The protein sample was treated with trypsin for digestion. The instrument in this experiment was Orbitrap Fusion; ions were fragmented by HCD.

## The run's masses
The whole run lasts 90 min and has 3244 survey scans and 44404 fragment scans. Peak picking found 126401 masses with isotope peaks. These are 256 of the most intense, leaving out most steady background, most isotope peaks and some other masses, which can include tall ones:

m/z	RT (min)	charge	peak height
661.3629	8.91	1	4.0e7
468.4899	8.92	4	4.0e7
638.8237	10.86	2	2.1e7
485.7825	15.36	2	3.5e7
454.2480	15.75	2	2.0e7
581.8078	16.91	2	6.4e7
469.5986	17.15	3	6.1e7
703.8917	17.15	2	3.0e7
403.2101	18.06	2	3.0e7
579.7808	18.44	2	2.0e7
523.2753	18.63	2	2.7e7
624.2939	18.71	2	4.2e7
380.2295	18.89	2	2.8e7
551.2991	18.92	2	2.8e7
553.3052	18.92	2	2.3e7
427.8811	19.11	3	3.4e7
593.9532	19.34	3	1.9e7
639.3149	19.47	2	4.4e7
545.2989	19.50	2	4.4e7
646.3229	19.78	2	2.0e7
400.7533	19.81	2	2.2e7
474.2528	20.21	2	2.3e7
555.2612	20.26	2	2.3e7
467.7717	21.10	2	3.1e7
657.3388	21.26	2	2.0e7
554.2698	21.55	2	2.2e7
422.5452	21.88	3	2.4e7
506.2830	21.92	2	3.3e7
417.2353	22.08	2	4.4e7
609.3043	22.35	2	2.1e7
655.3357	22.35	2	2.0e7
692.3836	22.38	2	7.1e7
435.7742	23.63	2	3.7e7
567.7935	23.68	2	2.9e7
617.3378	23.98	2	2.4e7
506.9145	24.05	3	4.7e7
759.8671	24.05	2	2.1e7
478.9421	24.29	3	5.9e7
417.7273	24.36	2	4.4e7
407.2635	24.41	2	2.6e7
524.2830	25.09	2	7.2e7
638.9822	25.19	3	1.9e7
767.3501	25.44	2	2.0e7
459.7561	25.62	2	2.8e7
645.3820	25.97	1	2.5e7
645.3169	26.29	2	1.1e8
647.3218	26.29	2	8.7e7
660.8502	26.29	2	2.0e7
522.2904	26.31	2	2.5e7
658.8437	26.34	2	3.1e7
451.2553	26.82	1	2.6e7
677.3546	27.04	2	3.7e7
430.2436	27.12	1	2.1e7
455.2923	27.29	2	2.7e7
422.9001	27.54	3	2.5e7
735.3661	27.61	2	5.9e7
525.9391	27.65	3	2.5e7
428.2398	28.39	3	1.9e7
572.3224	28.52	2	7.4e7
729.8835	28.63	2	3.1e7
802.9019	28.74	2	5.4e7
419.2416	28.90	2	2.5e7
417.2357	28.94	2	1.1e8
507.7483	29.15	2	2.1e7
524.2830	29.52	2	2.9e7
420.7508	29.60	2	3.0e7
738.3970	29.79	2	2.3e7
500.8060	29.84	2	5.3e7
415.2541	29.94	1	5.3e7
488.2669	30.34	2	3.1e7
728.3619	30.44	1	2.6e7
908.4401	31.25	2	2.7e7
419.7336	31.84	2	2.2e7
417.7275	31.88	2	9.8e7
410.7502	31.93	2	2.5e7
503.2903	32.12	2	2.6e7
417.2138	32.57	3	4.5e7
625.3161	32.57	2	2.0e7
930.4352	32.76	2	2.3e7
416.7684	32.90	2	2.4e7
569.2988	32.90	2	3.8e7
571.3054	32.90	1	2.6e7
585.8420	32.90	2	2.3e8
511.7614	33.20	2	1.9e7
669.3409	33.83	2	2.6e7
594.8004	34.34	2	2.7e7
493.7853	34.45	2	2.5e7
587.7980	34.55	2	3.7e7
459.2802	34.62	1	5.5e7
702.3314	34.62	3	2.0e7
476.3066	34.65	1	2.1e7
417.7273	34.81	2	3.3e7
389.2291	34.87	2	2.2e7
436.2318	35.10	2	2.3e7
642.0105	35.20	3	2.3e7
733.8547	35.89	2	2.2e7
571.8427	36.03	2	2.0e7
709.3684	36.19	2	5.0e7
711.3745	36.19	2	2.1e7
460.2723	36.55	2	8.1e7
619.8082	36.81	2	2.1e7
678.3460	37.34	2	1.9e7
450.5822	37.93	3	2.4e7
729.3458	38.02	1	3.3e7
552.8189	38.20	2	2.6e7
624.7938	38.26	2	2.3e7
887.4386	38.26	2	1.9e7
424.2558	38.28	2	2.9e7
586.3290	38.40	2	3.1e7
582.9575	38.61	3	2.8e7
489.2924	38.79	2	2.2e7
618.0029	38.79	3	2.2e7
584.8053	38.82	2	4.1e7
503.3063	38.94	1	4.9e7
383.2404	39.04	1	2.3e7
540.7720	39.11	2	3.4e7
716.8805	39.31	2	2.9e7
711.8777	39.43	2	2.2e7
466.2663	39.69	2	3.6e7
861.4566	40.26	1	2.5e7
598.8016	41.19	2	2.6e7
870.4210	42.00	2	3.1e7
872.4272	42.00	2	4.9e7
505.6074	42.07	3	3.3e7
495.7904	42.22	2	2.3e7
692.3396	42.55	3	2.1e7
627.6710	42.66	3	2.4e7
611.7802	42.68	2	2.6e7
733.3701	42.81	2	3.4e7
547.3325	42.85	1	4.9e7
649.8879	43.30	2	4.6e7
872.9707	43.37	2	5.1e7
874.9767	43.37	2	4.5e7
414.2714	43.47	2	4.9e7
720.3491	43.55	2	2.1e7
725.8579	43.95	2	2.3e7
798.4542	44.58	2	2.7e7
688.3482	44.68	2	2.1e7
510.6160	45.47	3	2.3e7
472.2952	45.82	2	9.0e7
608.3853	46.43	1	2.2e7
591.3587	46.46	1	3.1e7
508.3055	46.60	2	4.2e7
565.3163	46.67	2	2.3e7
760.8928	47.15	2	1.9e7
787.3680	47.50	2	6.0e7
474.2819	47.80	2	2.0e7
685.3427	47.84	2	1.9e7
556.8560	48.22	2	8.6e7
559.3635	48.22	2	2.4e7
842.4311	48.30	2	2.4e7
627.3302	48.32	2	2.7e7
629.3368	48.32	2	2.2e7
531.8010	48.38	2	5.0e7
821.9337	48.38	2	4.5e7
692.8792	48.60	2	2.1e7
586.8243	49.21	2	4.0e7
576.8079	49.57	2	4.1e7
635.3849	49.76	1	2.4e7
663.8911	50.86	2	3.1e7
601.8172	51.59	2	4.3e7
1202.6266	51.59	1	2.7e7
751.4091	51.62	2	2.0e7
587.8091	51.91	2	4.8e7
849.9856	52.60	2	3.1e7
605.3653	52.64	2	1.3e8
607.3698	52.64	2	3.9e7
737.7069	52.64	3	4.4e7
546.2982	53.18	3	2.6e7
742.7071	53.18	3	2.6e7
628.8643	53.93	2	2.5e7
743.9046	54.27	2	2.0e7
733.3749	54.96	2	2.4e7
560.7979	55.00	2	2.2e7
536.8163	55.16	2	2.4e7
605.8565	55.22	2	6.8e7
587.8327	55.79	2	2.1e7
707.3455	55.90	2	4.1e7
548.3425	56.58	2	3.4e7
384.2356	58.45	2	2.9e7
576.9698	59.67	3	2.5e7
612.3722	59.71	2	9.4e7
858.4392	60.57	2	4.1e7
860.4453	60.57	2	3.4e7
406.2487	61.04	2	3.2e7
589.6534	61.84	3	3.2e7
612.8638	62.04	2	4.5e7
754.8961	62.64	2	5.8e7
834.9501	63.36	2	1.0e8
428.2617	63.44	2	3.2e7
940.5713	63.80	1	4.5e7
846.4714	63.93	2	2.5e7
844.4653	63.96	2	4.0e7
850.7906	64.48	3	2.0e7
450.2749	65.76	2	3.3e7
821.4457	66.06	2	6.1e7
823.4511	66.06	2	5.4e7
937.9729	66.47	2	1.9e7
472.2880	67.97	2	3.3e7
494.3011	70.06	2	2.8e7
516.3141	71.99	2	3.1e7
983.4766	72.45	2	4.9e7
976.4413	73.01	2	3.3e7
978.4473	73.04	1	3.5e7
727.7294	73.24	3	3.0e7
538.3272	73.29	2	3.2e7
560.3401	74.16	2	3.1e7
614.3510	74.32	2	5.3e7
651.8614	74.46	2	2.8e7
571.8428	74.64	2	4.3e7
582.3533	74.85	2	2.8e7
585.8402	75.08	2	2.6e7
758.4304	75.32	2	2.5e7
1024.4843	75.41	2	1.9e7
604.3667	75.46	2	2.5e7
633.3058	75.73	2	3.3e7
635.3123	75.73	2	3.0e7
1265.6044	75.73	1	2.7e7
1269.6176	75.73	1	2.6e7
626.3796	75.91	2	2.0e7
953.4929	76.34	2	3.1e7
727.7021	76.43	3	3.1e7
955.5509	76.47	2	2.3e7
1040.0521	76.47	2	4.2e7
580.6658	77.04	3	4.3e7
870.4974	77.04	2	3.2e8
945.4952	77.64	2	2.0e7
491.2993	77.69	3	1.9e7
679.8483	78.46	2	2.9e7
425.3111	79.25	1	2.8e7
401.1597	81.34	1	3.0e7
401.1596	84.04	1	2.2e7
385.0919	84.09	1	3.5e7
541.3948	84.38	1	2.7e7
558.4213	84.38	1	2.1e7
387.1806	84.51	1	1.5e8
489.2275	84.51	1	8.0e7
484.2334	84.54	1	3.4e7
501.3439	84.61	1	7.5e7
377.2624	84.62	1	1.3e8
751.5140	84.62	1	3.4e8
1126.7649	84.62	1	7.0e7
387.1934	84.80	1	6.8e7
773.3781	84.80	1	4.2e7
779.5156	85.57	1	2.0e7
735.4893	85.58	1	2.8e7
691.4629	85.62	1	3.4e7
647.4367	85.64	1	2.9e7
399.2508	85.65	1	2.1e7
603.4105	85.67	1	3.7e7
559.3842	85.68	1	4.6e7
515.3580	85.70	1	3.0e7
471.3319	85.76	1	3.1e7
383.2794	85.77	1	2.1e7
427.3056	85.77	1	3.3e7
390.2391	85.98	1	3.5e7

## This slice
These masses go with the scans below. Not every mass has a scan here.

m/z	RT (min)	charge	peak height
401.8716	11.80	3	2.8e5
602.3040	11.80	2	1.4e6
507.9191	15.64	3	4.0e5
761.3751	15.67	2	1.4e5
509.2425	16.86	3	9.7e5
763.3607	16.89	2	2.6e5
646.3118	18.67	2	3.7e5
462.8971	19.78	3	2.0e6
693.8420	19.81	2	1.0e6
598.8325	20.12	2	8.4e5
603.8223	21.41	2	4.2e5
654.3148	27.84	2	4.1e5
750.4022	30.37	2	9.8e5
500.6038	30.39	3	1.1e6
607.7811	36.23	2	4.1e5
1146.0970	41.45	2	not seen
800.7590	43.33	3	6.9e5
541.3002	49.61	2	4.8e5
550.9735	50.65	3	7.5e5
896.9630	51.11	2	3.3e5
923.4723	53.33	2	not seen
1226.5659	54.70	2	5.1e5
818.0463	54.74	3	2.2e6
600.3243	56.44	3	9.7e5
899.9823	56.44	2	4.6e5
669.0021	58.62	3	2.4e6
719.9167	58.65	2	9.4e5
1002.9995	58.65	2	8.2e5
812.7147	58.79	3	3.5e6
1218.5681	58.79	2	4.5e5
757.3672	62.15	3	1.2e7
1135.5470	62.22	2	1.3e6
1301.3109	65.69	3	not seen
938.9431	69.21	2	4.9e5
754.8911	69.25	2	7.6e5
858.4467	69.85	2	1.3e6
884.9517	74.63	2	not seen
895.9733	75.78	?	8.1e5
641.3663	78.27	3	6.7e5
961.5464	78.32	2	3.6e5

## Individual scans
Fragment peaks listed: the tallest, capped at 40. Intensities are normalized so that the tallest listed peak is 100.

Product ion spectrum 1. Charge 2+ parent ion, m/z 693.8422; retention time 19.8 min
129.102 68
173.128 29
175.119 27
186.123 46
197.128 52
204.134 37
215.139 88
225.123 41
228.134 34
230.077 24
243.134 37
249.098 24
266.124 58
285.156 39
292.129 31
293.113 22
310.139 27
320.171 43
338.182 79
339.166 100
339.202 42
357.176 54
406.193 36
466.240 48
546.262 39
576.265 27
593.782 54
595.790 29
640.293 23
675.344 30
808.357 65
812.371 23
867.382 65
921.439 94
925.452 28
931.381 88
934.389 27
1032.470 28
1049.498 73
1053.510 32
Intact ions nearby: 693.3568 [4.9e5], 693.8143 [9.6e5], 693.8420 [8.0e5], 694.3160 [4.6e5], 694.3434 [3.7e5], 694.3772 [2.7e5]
Peaks accounted for: 175.119 [y1] | 546.262 [y4] | 808.357 [y6] | 921.439 [y7] | 1049.498 [y8] | 593.782 [y9(2+)] | 338.182 [b3] | 466.240 [b4] | 1032.470 [y8-NH3] | 320.171 [b3-H2O] | 173.128 [a2]
Match: SIHQIFDEQNR
Chance of being right: 99%
Could also be: none found
Likely co-fragmented peptide: ELNVGSM[Oxidation]AYSDGK, 2+, precursor 693.81. Ions: 204.134 [y2] | 243.134 [b2] | 357.176 [b3] | 406.193 [y4] | 640.293 [y6] | 931.381 [y9]

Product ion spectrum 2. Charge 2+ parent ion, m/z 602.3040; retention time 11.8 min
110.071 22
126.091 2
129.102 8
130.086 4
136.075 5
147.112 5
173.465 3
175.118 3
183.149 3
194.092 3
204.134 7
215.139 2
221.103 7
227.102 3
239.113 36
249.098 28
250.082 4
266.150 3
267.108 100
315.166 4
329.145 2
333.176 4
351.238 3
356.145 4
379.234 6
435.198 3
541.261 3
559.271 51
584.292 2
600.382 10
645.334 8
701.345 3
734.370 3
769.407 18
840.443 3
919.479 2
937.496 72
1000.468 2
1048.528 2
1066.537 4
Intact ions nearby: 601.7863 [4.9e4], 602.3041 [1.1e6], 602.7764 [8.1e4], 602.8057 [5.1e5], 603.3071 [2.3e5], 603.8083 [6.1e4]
Peaks accounted for: 147.112 [y1] | 204.134 [y2] | 333.176 [y3] | 559.271 [y5] | 769.407 [y7] | 840.443 [y8] | 937.496 [y9] | 1066.537 [y10] | 267.108 [b2] | 435.198 [b4] | 645.334 [b6] | 1000.468 [b9] | 129.102 [y1-H2O] | 130.086 [y1-NH3] | 315.166 [y3-H2O] | 541.261 [y5-H2O] | 919.479 [y9-H2O] | 1048.528 [y10-H2O] | 249.098 [b2-H2O] | 239.113 [a2] | 227.102 [int EP] | 266.150 [int PAP] | 356.145 [int PEE] | 379.234 [int PAPI] | 110.071 [immonium H]
Match: HEPAPIPEEGK
Chance of being right: 99%
Could also be: none found

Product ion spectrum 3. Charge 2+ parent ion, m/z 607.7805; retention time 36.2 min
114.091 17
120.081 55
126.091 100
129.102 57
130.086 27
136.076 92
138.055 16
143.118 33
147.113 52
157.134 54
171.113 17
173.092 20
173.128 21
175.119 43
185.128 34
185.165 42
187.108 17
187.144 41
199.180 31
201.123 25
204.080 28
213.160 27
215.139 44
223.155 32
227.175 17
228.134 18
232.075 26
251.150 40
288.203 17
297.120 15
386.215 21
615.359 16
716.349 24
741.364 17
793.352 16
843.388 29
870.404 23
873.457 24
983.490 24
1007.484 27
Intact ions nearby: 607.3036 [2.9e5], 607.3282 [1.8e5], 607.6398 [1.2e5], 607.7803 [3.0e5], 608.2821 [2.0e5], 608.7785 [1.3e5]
Peaks accounted for: 147.113 [y1] | 741.364 [y6] | 870.404 [y7] | 983.490 [y8] | 232.075 [b2] | 129.102 [y1-H2O] | 130.086 [y1-NH3] | 204.080 [a2] | 120.081 [immonium F]
Match: C[Carbamidomethyl]AIEFC[Carbamidomethyl]SLSK
Chance of being right: 85%
Could also be: none found

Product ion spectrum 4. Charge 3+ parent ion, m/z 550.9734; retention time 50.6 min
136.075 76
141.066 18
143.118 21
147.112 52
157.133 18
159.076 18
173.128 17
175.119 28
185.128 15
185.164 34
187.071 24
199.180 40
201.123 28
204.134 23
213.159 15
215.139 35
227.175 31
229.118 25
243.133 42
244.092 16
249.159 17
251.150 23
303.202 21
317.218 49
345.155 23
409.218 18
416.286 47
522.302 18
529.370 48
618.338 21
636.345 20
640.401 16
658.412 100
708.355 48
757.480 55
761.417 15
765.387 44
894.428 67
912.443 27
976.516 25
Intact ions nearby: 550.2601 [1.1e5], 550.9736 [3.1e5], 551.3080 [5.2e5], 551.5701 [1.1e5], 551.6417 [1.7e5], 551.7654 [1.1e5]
Peaks accounted for: 147.112 [y1] | 317.218 [y3] | 416.286 [y4] | 529.370 [y5] | 658.412 [y6] | 757.480 [y7] | 159.076 [b2] | 409.218 [b4] | 522.302 [b5] | 636.345 [b6] | 765.387 [b7] | 894.428 [b8] | 640.401 [y6-H2O] | 141.066 [b2-H2O] | 618.338 [b6-H2O] | 185.164 [int IV-CO] | 201.123 [int EV-CO] | 213.159 [int IV] | 215.139 [int TL] | 229.118 [int EV] | 243.133 [int EI] | 244.092 [int NE] | 251.150 [int LH]
Match: GTLHINEEVEIVGIK
Chance of being right: 99%
Could also be: none found

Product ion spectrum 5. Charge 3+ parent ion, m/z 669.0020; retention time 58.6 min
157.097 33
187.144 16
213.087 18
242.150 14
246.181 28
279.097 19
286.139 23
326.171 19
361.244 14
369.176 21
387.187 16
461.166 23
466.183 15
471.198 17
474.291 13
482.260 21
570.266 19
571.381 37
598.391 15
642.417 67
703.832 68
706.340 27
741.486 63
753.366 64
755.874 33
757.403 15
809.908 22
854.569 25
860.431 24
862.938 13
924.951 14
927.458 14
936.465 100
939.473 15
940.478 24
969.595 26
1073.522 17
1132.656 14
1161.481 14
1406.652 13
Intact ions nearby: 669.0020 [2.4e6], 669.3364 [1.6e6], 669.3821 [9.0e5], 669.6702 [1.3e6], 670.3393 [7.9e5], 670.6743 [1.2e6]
Peaks accounted for: 246.181 [y2] | 474.291 [y4] | 936.465 [y8] | 1073.522 [y9] | 1406.652 [y12] | 703.832 [y12(2+)] | 753.366 [y13(2+)] | 809.908 [y14(2+)] | 860.431 [y15(2+)] | 924.951 [y16(2+)] | 157.097 [b2] | 286.139 [b3] | 387.187 [b4] | 369.176 [b4-H2O] | 482.260 [b5-H2O] | 471.198 [int GEFH]
Match: GVETLVGEFHPYSDEVVK
Chance of being right: 99%
Could also be: none found

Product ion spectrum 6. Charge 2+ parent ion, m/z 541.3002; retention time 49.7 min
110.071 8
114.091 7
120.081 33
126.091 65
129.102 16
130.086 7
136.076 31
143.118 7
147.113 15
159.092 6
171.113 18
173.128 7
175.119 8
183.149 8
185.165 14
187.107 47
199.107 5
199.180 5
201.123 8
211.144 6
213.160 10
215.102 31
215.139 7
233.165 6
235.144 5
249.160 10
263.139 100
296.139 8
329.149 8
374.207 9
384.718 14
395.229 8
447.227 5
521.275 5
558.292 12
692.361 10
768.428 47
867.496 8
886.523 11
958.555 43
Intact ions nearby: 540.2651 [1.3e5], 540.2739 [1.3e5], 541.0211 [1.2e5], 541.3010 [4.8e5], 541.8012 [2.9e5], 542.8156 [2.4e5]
Peaks accounted for: 147.113 [y1] | 395.229 [y3] | 558.292 [y4] | 768.428 [y6] | 384.718 [y6(2+)] | 867.496 [y7] | 215.102 [b2] | 129.102 [y1-H2O] | 130.086 [y1-NH3] | 187.107 [a2] | 374.207 [int PIY] | 521.275 [int PIYF] | 120.081 [immonium F] | 136.076 [immonium Y]
Match: DVVPIYFTK
Chance of being right: 99%
Could also be: none found

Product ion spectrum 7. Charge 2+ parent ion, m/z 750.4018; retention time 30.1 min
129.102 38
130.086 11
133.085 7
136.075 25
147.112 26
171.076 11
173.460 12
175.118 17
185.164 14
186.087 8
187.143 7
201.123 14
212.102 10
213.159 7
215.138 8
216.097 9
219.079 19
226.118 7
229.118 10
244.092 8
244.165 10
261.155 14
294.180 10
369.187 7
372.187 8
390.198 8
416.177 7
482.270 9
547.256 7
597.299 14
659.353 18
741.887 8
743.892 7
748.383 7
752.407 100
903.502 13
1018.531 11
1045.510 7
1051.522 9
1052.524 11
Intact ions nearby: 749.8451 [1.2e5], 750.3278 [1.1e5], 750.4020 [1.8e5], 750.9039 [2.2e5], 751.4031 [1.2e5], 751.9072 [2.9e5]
Peaks accounted for: 175.118 [y1] | 903.502 [y8] | 1018.531 [y9] | 482.270 [b4] | 597.299 [b5] | 369.187 [y3-NH3] | 741.887 [precursor-NH3(2+)] | 136.075 [immonium Y]
Match: RIPDDAYVIAPNR
Chance of being right: 90%
Could also be: none found

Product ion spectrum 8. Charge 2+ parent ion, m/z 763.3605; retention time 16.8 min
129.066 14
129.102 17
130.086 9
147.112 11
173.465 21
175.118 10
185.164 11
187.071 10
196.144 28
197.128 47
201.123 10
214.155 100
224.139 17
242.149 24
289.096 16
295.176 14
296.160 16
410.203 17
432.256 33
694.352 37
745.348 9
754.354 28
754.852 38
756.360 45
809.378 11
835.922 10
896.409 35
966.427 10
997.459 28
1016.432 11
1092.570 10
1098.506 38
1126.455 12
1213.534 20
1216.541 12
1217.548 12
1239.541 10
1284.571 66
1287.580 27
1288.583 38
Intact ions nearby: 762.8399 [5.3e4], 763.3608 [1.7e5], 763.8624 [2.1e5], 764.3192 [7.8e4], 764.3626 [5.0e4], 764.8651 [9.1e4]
Peaks accounted for: 147.112 [y1] | 432.256 [y3] | 694.352 [y5] | 809.378 [y6] | 896.409 [y7] | 997.459 [y8] | 1098.506 [y9] | 1213.534 [y10] | 1284.571 [y11] | 242.149 [b2] | 129.102 [y1-H2O] | 130.086 [y1-NH3] | 224.139 [b2-H2O] | 295.176 [b3-H2O] | 296.160 [b3-NH3] | 410.203 [b4-H2O] | 214.155 [a2] | 754.354 [precursor-H2O(2+)] | 754.852 [precursor-NH3(2+)] | 187.071 [int AD]
Match: QIADTTSDFDREK
Chance of being right: 99%
Could also be: none found

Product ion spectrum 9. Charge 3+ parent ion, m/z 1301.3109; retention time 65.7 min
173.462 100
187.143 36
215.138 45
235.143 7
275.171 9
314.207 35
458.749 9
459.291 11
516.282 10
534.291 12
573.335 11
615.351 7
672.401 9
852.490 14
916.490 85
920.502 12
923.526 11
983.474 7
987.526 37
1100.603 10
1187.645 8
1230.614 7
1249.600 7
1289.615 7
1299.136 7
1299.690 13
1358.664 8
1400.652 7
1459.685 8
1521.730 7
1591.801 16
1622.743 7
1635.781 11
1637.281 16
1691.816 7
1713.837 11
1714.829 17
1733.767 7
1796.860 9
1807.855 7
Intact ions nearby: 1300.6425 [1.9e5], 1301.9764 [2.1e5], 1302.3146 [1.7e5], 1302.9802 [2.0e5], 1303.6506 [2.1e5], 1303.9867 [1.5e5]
Peaks accounted for: 275.171 [y2] | 459.291 [y4] | 573.335 [y5] | 672.401 [y6] | 916.490 [y8] | 458.749 [y8(2+)] | 987.526 [y9] | 1100.603 [y10] | 1187.645 [y11] | 1807.855 [y17] | 983.474 [y19(2+)] | 215.138 [b2] | 314.207 [b3] | 534.291 [b5] | 852.490 [y8-CH4SO] | 923.526 [y9-CH4SO] | 516.282 [b5-H2O] | 615.351 [b6-H2O] | 187.143 [a2]
Match: TIVYGVNDDTLTADDKIVSAGSC[Carbamidomethyl]TTNSLAPM[Oxidation]VNALQK isolated at M+3
Chance of being right: 90%
Could also be: none found

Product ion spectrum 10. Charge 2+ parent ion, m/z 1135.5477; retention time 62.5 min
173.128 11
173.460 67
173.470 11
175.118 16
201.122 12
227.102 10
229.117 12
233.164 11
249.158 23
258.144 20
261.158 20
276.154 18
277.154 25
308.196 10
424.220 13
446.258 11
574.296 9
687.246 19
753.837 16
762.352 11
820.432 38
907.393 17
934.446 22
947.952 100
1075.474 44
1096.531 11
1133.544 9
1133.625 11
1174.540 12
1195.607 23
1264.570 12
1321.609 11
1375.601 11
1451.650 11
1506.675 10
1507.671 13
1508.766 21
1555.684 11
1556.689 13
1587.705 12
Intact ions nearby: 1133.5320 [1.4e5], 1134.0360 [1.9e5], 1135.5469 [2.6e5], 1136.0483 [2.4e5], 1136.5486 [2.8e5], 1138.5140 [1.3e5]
Peaks accounted for: 276.154 [y2] | 762.352 [y6] | 1075.474 [y9] | 1174.540 [y10] | 1321.609 [y11] | 1587.705 [y13] | 947.952 [y16(2+)] | 261.158 [b2] | 820.432 [b7] | 1096.531 [b9] | 1195.607 [b10] | 258.144 [y2-H2O] | 233.164 [a2] | 201.122 [int LD-CO] | 229.117 [int LD] | 308.196 [int PPL] | 574.296 [int PPLHE] | 687.246 [int PTDEED]
Match: FLDPPLHEFVPTDEEDIEK
Chance of being right: 99%
Could also be: none found

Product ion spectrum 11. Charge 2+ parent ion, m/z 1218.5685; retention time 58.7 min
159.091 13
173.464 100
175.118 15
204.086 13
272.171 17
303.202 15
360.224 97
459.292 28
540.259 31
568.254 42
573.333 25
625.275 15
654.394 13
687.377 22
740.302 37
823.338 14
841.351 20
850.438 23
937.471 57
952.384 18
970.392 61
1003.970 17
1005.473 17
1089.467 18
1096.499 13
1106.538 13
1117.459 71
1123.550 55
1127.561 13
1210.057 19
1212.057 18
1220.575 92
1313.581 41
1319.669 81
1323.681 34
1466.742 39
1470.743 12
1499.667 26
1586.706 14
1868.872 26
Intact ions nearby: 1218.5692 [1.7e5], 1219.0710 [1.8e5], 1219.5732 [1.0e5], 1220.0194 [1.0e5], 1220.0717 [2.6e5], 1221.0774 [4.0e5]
Peaks accounted for: 303.202 [y3] | 360.224 [y4] | 459.292 [y5] | 573.333 [y6] | 687.377 [y7] | 850.438 [y8] | 937.471 [y9] | 1123.550 [y10] | 1319.669 [y12] | 1466.742 [y13] | 1868.872 [y17] | 1096.499 [y20(2+)] | 568.254 [b5] | 625.275 [b6] | 740.302 [b7] | 841.351 [b8] | 970.392 [b9] | 1117.459 [b10] | 1313.581 [b12] | 1499.667 [b13] | 823.338 [b8-H2O] | 952.384 [b9-H2O] | 540.259 [a5] | 1089.467 [a10] | 1210.057 [precursor-NH3(2+)] | 159.091 [immonium W]
Match: MLGEHGDTEFPVWSYNNVGGVK
Chance of being right: 99%
Could also be: none found

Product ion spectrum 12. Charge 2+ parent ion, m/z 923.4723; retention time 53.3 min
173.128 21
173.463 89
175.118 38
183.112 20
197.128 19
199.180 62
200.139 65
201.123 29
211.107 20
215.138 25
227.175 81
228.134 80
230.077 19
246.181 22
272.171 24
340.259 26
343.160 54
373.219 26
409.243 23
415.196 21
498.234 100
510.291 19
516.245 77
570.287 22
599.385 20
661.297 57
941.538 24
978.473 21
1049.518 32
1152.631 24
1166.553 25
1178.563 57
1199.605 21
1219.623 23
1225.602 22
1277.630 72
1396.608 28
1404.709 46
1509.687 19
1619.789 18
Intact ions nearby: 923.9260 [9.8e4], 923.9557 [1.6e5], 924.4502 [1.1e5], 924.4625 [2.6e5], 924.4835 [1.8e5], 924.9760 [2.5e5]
Peaks accounted for: 175.118 [y1] | 272.171 [y2] | 373.219 [y3] | 599.385 [y5] | 941.538 [y9] | 1219.623 [y11] | 1404.709 [y13] | 228.134 [b2] | 343.160 [b3] | 211.107 [b2-NH3] | 200.139 [a2]
Match: NLDVGQDYGEGVIITPR
Chance of being right: 99%
Could also be: none found

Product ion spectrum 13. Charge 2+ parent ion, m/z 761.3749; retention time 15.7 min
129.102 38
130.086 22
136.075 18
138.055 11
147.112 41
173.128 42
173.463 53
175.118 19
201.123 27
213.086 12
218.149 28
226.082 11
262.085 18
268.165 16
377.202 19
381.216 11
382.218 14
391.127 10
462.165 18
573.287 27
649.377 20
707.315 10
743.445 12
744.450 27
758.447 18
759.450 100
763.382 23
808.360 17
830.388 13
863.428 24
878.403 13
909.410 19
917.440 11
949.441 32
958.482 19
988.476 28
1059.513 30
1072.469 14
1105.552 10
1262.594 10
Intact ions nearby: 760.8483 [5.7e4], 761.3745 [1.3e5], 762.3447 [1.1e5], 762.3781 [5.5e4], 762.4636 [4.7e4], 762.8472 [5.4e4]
Peaks accounted for: 147.112 [y1] | 218.149 [y2] | 573.287 [y5] | 830.388 [y7] | 958.482 [y8] | 1105.552 [y9] | 201.123 [b2] | 129.102 [y1-H2O] | 130.086 [y1-NH3] | 173.128 [a2]
Match: SIDTFKQEPEEAK
Chance of being right: 99%
Could also be: none found

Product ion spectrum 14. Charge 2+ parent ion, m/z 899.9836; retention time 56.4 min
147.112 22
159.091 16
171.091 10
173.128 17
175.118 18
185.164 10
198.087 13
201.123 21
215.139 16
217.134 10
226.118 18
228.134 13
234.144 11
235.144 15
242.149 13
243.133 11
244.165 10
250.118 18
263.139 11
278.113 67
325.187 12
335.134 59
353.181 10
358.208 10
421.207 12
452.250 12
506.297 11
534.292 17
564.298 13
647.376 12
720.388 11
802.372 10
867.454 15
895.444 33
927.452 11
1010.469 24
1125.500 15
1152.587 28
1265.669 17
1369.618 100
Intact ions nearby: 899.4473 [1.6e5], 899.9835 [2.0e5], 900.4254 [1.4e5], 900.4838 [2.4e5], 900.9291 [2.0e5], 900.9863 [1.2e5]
Peaks accounted for: 147.112 [y1] | 234.144 [y2] | 564.298 [y5] | 720.388 [y7] | 867.454 [y8] | 1152.587 [y11] | 1265.669 [y12] | 421.207 [b3] | 534.292 [b4] | 647.376 [b5] | 506.297 [a4]
Match: KYEIIGEVFGVTTQSK
Chance of being right: 99%
Could also be: none found

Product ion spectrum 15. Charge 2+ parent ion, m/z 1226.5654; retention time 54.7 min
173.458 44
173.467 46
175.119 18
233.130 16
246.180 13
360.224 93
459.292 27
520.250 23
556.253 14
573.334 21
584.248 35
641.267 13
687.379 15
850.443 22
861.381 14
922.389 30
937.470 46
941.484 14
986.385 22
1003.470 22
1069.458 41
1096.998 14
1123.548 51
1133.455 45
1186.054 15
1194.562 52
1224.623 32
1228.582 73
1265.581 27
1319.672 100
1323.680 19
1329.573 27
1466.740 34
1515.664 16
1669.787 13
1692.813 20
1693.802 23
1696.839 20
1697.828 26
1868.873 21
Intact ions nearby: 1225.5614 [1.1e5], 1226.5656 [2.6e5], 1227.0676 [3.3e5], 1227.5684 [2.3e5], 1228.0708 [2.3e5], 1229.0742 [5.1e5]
Compared with scan 11, this peptide measures about 15.99 Da heavier. Shared peaks include scan 11's y6, y7, y8, y9, y10, y12, y13 and y17. Moved by the same mass: that scan's b5 to 584.248, b6 to 641.267, b9 to 986.385, b10 to 1133.455, b12 to 1329.573.
Peaks accounted for: 246.180 [y2] | 360.224 [y4] | 459.292 [y5] | 573.334 [y6] | 687.379 [y7] | 850.443 [y8] | 937.470 [y9] | 1123.548 [y10] | 1319.672 [y12] | 1466.740 [y13] | 1696.839 [y15] | 1868.873 [y17] | 1003.470 [y18(2+)] | 584.248 [b5] | 641.267 [b6] | 986.385 [b9] | 1133.455 [b10] | 1329.573 [b12] | 1515.664 [b13] | 520.250 [b5-CH4SO] | 922.389 [b9-CH4SO] | 1069.458 [b10-CH4SO] | 1265.581 [b12-CH4SO] | 233.130 [a2] | 556.253 [a5] | 1194.562 [precursor-CH4SO(2+)]
Match: M[Oxidation]LGEHGDTEFPVWSYNNVGGVK
Chance of being right: 98%
Could also be: none found

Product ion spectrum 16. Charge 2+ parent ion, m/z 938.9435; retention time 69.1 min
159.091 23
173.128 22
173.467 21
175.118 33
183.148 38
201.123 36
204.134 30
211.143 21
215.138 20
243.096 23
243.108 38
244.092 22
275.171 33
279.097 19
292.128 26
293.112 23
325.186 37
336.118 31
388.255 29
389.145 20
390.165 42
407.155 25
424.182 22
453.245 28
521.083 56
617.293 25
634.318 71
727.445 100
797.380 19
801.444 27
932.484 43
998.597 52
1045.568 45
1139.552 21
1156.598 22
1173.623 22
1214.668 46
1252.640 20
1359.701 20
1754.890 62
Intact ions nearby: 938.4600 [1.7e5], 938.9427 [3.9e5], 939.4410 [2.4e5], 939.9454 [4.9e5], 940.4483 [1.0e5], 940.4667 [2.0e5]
Peaks accounted for: no assignments
Match: unknown

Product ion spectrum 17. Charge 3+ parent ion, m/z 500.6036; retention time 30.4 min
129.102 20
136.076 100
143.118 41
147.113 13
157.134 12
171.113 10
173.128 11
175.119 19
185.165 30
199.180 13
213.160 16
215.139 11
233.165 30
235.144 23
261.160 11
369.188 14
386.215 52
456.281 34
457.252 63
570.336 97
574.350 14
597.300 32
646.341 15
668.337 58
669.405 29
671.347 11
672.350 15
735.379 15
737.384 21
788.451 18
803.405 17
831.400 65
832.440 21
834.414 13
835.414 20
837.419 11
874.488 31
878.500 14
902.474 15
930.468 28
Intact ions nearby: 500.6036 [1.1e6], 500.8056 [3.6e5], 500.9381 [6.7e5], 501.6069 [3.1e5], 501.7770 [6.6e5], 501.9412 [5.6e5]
Peaks accounted for: 175.119 [y1] | 386.215 [y3] | 457.252 [y4] | 570.336 [y5] | 669.405 [y6] | 672.350 [y12(2+)] | 597.300 [b5] | 668.337 [b6] | 831.400 [b7] | 930.468 [b8] | 369.188 [y3-NH3] | 803.405 [a7] | 902.474 [a8] | 185.165 [int VI-CO] | 213.160 [int VI] | 136.076 [immonium Y]
Match: RIPDDAYVIAPNR
Chance of being right: 99%
Could also be: none found

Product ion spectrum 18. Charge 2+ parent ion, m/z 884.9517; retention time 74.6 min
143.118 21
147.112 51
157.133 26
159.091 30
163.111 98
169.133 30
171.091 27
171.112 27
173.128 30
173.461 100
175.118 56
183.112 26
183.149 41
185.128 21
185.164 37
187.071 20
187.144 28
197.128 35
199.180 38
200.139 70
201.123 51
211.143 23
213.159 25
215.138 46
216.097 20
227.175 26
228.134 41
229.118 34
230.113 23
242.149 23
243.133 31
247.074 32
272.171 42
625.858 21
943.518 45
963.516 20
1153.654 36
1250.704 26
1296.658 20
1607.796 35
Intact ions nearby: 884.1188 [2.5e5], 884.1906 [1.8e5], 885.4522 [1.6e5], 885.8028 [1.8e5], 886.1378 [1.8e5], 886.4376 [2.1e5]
Peaks accounted for: no assignments
Match: unassigned

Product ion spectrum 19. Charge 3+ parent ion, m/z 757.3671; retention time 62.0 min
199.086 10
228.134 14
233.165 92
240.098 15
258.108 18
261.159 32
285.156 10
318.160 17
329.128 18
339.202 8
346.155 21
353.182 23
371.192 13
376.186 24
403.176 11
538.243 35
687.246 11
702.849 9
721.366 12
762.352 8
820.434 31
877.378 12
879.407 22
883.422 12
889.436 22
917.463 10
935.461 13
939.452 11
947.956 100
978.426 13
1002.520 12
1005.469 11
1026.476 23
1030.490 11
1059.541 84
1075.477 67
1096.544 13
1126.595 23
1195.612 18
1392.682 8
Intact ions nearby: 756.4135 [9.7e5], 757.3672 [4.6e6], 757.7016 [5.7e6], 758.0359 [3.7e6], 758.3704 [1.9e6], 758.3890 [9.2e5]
Same neutral mass as scan 10, at another charge. Recurring here: that scan's b2, b7, b9, b10, y6, y9 and y16(2+).
Peaks accounted for: 762.352 [y6] | 877.378 [y7] | 978.426 [y8] | 1075.477 [y9] | 538.243 [y9(2+)] | 947.956 [y16(2+)] | 1005.469 [y17(2+)] | 261.159 [b2] | 376.186 [b3] | 820.434 [b7] | 1096.544 [b9] | 1195.612 [b10] | 233.165 [a2] | 687.246 [int PTDEED] | 721.366 [int PPLHEF]
Match: FLDPPLHEFVPTDEEDIEK
Chance of being right: 90%
Could also be: none found

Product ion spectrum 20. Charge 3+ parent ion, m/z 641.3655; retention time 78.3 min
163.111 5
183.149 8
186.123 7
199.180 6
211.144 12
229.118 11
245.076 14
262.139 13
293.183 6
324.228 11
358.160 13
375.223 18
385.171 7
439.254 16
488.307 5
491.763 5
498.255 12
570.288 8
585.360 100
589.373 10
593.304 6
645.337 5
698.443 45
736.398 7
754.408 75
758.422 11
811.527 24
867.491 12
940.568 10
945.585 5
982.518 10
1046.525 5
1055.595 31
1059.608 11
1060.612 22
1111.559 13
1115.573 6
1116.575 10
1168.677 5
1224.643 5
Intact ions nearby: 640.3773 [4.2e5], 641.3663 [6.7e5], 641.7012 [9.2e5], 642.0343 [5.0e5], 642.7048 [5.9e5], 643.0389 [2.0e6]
Peaks accounted for: 262.139 [y2] | 375.223 [y3] | 488.307 [y4] | 585.360 [y5] | 293.183 [y5(2+)] | 698.443 [y6] | 811.527 [y7] | 940.568 [y8] | 1055.595 [y9] | 1168.677 [y10] | 570.288 [b6] | 754.408 [b8] | 867.491 [b9] | 982.518 [b10] | 491.763 [b10(2+)] | 1111.559 [b11] | 1224.643 [b12] | 736.398 [b8-H2O] | 183.149 [int LP-CO] | 186.123 [int GK] | 211.144 [int LP] | 229.118 [int ID] | 245.076 [int DE] | 324.228 [int LLP] | 358.160 [int IDE] | 385.171 [int PTDA] | 439.254 [int PLLD] | 498.255 [int PTDAL]
Match: AGKPTDALIDELLPLLDK
Chance of being right: 99%
Could also be: none found

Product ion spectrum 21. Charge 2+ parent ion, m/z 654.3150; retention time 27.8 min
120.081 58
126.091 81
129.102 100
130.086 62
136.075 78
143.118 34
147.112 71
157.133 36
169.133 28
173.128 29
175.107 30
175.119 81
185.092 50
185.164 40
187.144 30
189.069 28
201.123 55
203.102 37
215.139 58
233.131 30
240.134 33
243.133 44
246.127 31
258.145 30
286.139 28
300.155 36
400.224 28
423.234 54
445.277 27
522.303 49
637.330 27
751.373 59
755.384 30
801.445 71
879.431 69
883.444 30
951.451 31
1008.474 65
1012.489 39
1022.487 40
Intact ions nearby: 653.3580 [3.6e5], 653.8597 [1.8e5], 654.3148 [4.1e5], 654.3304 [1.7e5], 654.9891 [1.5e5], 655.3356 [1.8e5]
Peaks accounted for: 175.119 [y1] | 423.234 [y3] | 522.303 [y4] | 637.330 [y5] | 751.373 [y6] | 879.431 [y7] | 1008.474 [y8] | 300.155 [b3] | 120.081 [immonium F]
Match: ADIEQNDVTFR
Chance of being right: 99%
Could also be: none found

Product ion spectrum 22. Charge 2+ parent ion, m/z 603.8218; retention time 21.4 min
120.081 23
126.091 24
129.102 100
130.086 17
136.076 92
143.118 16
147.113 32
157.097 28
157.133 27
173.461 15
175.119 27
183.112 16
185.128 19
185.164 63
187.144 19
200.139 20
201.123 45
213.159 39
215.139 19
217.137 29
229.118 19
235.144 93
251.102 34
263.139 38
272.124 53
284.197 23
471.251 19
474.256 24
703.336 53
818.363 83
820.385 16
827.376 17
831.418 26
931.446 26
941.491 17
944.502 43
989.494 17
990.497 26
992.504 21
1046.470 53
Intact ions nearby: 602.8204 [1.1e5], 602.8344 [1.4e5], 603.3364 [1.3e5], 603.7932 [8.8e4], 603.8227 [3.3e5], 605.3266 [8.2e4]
Peaks accounted for: 147.113 [y1] | 474.256 [y4] | 831.418 [y8] | 944.502 [y9] | 263.139 [b2] | 129.102 [y1-H2O] | 130.086 [y1-NH3] | 235.144 [a2] | 136.076 [immonium Y]
Match: YVLTANAPETK
Chance of being right: 90%
Could also be: none found

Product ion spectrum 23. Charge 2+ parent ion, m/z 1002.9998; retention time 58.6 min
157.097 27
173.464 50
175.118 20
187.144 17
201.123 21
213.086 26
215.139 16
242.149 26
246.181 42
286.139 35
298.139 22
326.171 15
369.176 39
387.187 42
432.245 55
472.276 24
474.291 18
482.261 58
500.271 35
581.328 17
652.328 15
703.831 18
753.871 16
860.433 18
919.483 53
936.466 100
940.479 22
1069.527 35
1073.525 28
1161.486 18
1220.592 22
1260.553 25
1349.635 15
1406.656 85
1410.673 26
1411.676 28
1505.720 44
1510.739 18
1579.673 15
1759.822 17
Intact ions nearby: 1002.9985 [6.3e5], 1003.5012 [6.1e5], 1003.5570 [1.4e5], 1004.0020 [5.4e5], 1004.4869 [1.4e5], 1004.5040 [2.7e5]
Same neutral mass as scan 5, at another charge and at about the same time. Shared peaks include that scan's b4, y2, y4, y8, y9, y12, y12(2+) and y15(2+).
Peaks accounted for: 246.181 [y2] | 474.291 [y4] | 936.466 [y8] | 1073.525 [y9] | 1220.592 [y10] | 1349.635 [y11] | 1406.656 [y12] | 703.831 [y12(2+)] | 1505.720 [y13] | 860.433 [y15(2+)] | 157.097 [b2] | 286.139 [b3] | 387.187 [b4] | 500.271 [b5] | 1069.527 [b10] | 1759.822 [b16] | 369.176 [b4-H2O] | 482.261 [b5-H2O] | 581.328 [b6-H2O] | 472.276 [a5] | 187.144 [int TL-CO] | 215.139 [int TL]
Match: GVETLVGEFHPYSDEVVK
Chance of being right: 99%
Could also be: none found

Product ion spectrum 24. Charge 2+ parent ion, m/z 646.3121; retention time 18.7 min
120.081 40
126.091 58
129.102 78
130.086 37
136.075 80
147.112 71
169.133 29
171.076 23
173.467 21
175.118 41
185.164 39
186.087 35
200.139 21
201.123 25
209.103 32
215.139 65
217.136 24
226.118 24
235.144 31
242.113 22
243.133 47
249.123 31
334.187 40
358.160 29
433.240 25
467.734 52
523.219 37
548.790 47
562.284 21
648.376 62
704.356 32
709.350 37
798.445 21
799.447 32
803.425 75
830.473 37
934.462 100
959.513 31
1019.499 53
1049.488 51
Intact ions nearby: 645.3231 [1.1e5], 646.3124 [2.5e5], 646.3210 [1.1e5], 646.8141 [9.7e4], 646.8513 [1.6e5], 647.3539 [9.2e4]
Peaks accounted for: 147.112 [y1] | 433.240 [y4] | 562.284 [y5] | 709.350 [y6] | 934.462 [y8] | 467.734 [y8(2+)] | 1049.488 [y9] | 243.133 [b2] | 358.160 [b3] | 129.102 [y1-H2O] | 130.086 [y1-NH3] | 215.139 [a2] | 120.081 [immonium F]
Match: IEDPQFEGQTK
Chance of being right: 99%
Could also be: none found

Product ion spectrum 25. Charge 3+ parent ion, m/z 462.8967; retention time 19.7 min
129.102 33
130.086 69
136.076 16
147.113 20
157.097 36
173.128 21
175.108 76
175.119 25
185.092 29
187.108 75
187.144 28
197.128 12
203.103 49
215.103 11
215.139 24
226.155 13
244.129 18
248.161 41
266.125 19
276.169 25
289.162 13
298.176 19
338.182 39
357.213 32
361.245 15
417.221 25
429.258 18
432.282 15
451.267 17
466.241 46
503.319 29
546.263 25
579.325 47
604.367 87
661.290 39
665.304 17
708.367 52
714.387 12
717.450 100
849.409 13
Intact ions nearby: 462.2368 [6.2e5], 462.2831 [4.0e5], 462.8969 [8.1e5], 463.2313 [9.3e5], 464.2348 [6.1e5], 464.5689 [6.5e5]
Same neutral mass as scan 1, in a different charge state and at about the same time. The peaks in common include that scan's b3, b4, y1 and y4.
Peaks accounted for: 175.119 [y1] | 289.162 [y2] | 417.221 [y3] | 546.263 [y4] | 661.290 [y5] | 338.182 [b3] | 466.241 [b4] | 579.325 [b5] | 173.128 [a2]
Match: SIHQIFDEQNR
Chance of being right: 99%
Could also be: none found

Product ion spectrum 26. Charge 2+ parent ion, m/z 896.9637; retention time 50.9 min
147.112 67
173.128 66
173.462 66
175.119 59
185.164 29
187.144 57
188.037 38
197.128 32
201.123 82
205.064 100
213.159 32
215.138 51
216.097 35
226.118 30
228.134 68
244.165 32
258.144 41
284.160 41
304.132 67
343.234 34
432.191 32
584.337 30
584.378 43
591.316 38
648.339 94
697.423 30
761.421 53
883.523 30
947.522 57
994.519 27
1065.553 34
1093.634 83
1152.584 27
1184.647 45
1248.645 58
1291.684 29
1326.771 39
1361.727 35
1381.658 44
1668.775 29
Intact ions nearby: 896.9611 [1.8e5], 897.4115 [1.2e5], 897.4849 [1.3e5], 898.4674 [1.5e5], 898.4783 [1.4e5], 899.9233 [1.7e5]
Peaks accounted for: 147.112 [y1] | 591.316 [y5] | 648.339 [y6] | 761.421 [y7] | 947.522 [y9] | 1248.645 [y12] | 1361.727 [y13] | 205.064 [b2] | 304.132 [b3] | 432.191 [b4] | 584.337 [y6-CH4SO] | 697.423 [y7-CH4SO] | 883.523 [y9-CH4SO] | 1184.647 [y12-CH4SO]
Match: GM[Oxidation]VQLSDVSVLGPM[Oxidation]VTK
Chance of being right: 99%
Could also be: none found

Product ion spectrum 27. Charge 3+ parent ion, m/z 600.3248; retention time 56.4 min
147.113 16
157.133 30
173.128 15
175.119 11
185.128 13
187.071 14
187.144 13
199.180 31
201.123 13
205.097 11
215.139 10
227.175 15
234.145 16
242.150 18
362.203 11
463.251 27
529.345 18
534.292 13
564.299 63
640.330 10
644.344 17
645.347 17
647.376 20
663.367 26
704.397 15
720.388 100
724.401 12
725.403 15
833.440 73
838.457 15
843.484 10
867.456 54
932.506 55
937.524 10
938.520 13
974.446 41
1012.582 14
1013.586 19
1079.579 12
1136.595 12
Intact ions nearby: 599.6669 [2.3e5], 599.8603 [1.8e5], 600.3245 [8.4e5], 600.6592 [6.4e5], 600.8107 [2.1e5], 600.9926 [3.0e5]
The same neutral mass as scan 14, in a different charge state and at about the same time. Shared peaks include scan 14's b4, b5, y1, y2, y5, y7 and y8.
Peaks accounted for: 147.113 [y1] | 234.145 [y2] | 362.203 [y3] | 463.251 [y4] | 564.299 [y5] | 663.367 [y6] | 720.388 [y7] | 867.456 [y8] | 534.292 [b4] | 647.376 [b5] | 704.397 [b6] | 833.440 [b7] | 932.506 [b8] | 1079.579 [b9] | 1136.595 [b10] | 173.128 [int VT-CO] | 187.071 [int GE] | 199.180 [int II-CO] | 201.123 [int VT] | 205.097 [int FG] | 227.175 [int II]
Match: KYEIIGEVFGVTTQSK
Chance of being right: 99%
Could also be: none found

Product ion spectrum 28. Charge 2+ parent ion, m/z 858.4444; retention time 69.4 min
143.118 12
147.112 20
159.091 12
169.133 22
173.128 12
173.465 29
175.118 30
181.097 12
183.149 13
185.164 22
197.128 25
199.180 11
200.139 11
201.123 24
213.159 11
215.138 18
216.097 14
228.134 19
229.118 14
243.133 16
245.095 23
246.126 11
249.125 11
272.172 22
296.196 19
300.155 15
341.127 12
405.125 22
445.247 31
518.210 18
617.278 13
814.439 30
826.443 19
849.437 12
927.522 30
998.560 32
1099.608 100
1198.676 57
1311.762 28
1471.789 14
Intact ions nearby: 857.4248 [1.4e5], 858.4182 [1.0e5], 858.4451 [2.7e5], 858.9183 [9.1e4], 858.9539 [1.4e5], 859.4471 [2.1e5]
Peaks accounted for: 175.118 [y1] | 272.172 [y2] | 814.439 [y7] | 927.522 [y8] | 998.560 [y9] | 1099.608 [y10] | 1198.676 [y11] | 1311.762 [y12] | 1471.789 [y13] | 245.095 [b2] | 405.125 [b3] | 518.210 [b4] | 617.278 [b5] | 181.097 [b2-CH4SO] | 341.127 [b3-CH4SO] | 826.443 [precursor-CH4SO(2+)] | 849.437 [precursor-H2O(2+)] | 169.133 [int VP-CO] | 173.128 [int VT-CO] | 185.164 [int LV-CO] | 197.128 [int VP] | 200.139 [int LN-CO] | 201.123 [int VT] | 213.159 [int LV] | 215.138 [int EL-CO] | 228.134 [int LN] | 243.133 [int EL]
Match: M[Oxidation]PC[Carbamidomethyl]LVTALSELNVPR
Chance of being right: 99%
Could also be: none found

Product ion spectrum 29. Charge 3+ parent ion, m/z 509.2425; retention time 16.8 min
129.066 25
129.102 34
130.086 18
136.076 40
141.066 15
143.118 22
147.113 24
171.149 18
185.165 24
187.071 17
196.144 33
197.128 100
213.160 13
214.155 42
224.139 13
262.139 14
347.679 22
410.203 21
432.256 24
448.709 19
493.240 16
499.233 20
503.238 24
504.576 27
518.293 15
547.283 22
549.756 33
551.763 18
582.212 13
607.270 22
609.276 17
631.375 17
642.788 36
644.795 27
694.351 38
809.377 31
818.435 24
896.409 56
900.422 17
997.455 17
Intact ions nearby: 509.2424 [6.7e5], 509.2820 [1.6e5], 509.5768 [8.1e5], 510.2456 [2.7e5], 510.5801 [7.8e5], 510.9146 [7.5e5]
The same neutral mass as scan 8, in a different charge state and at about the same time. Recurring here: scan 8's y1, y3, y5, y6, y7 and y8.
Peaks accounted for: 147.113 [y1] | 432.256 [y3] | 547.283 [y4] | 694.351 [y5] | 347.679 [y5(2+)] | 809.377 [y6] | 896.409 [y7] | 448.709 [y7(2+)] | 997.455 [y8] | 499.233 [y8(2+)] | 549.756 [y9(2+)] | 607.270 [y10(2+)] | 642.788 [y11(2+)] | 129.102 [y1-H2O] | 130.086 [y1-NH3] | 224.139 [b2-H2O] | 410.203 [b4-H2O] | 214.155 [a2] | 503.238 [precursor-H2O(3+)] | 187.071 [int AD]
Match: QIADTTSDFDREK
Chance of being right: 99%
Could also be: none found

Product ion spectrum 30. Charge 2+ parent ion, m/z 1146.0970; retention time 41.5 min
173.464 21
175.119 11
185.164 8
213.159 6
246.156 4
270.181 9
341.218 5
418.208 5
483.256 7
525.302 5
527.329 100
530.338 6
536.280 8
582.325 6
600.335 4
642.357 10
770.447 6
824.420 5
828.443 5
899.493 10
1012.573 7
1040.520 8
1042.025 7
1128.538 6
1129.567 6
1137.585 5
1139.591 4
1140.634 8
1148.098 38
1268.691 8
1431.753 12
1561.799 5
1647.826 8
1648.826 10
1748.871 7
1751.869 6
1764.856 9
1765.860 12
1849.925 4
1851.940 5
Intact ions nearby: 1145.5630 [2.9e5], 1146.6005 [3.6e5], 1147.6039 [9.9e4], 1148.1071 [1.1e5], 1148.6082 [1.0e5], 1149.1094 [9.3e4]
Peaks accounted for: 175.119 [y1] | 246.156 [y2] | 527.329 [y5] | 642.357 [y6] | 770.447 [y7] | 899.493 [y8] | 1012.573 [y9] | 1140.634 [y10] | 1268.691 [y11] | 1431.753 [y12] | 1647.826 [y14] | 824.420 [y14(2+)] | 1748.871 [y15] | 1849.925 [y16] | 213.159 [b2] | 270.181 [b3] | 341.218 [b4] | 1764.856 [b16] | 525.302 [b6-H2O] | 185.164 [a2] | 1137.585 [precursor-NH3(2+)] | 1648.826 [y14 isotope] | 1765.860 [b16 isotope]
Match: VIGATTTSEYQQIEKDPALAR
Chance of being right: 99%
Could also be: none found

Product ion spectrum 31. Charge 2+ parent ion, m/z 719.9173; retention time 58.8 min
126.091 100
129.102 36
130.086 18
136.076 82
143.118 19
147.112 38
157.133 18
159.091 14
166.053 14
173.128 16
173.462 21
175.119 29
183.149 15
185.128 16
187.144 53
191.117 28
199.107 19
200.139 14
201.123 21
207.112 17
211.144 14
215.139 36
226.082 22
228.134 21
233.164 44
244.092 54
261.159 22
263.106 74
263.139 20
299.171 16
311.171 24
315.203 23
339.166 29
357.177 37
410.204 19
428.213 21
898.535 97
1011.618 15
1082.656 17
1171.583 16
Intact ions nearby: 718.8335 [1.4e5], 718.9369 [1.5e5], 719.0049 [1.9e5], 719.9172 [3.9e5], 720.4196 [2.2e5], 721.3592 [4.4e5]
Peaks accounted for: 147.112 [y1] | 898.535 [y8] | 1011.618 [y9] | 1082.656 [y10] | 244.092 [b2] | 357.177 [b3] | 428.213 [b4] | 129.102 [y1-H2O] | 130.086 [y1-NH3] | 226.082 [b2-H2O] | 339.166 [b3-H2O] | 410.204 [b4-H2O] | 299.171 [int NIA]
Match: ENIALPLSLQNVK
Chance of being right: 90%
Could also be: none found

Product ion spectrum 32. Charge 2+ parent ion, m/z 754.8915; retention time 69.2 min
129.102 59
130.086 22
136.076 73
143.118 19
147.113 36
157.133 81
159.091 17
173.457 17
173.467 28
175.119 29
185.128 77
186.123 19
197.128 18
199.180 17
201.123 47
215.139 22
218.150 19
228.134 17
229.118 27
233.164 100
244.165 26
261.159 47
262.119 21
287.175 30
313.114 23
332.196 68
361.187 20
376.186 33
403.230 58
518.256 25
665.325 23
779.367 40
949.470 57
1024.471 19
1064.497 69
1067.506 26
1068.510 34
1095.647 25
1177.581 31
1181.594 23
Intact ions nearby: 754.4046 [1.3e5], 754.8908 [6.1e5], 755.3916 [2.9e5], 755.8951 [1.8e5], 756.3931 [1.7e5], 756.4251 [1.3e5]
Peaks accounted for: 147.113 [y1] | 218.150 [y2] | 403.230 [y4] | 518.256 [y5] | 665.325 [y6] | 779.367 [y7] | 949.470 [y9] | 1064.497 [y10] | 1177.581 [y11] | 185.128 [b2] | 332.196 [b3] | 129.102 [y1-H2O] | 130.086 [y1-NH3] | 201.123 [y2-NH3] | 157.133 [a2] | 228.134 [int LN] | 229.118 [int LD] | 233.164 [int LF-CO] | 261.159 [int LF] | 262.119 [int NF] | 376.186 [int FLD]
Match: ALFLDGLNFDGQAK
Chance of being right: 99%
Could also be: none found

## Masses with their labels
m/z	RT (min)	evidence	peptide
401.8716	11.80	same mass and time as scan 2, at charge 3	HEPAPIPEEGK
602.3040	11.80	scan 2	HEPAPIPEEGK
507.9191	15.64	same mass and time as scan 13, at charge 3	SIDTFKQEPEEAK
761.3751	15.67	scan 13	SIDTFKQEPEEAK
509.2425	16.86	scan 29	QIADTTSDFDREK
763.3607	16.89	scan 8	QIADTTSDFDREK
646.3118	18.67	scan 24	IEDPQFEGQTK
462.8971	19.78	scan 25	SIHQIFDEQNR
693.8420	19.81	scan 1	SIHQIFDEQNR
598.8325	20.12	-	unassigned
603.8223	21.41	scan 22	YVLTANAPETK
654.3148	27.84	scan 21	ADIEQNDVTFR
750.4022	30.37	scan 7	RIPDDAYVIAPNR
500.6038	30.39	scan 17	RIPDDAYVIAPNR
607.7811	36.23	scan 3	C[Carbamidomethyl]AIEFC[Carbamidomethyl]SLSK
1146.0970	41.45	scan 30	VIGATTTSEYQQIEKDPALAR
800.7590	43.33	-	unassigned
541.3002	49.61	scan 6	DVVPIYFTK
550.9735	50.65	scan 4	GTLHINEEVEIVGIK
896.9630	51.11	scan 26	GM[Oxidation]VQLSDVSVLGPM[Oxidation]VTK
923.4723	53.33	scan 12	NLDVGQDYGEGVIITPR
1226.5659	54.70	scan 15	M[Oxidation]LGEHGDTEFPVWSYNNVGGVK
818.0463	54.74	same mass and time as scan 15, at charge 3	M[Oxidation]LGEHGDTEFPVWSYNNVGGVK
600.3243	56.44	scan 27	KYEIIGEVFGVTTQSK
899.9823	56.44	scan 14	KYEIIGEVFGVTTQSK
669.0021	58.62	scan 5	GVETLVGEFHPYSDEVVK
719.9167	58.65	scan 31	ENIALPLSLQNVK
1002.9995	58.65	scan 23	GVETLVGEFHPYSDEVVK
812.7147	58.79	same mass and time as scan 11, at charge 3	MLGEHGDTEFPVWSYNNVGGVK
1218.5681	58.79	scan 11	MLGEHGDTEFPVWSYNNVGGVK
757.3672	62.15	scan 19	FLDPPLHEFVPTDEEDIEK
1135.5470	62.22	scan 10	FLDPPLHEFVPTDEEDIEK
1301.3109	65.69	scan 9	TIVYGVNDDTLTADDKIVSAGSC[Carbamidomethyl]TTNSLAPM[Oxidation]VNALQK isolated at M+3
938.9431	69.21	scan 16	unassigned
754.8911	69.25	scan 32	ALFLDGLNFDGQAK
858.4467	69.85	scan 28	M[Oxidation]PC[Carbamidomethyl]LVTALSELNVPR
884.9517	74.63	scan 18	unassigned
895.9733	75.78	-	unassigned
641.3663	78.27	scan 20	AGKPTDALIDELLPLLDK
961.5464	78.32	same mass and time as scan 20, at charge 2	AGKPTDALIDELLPLLDK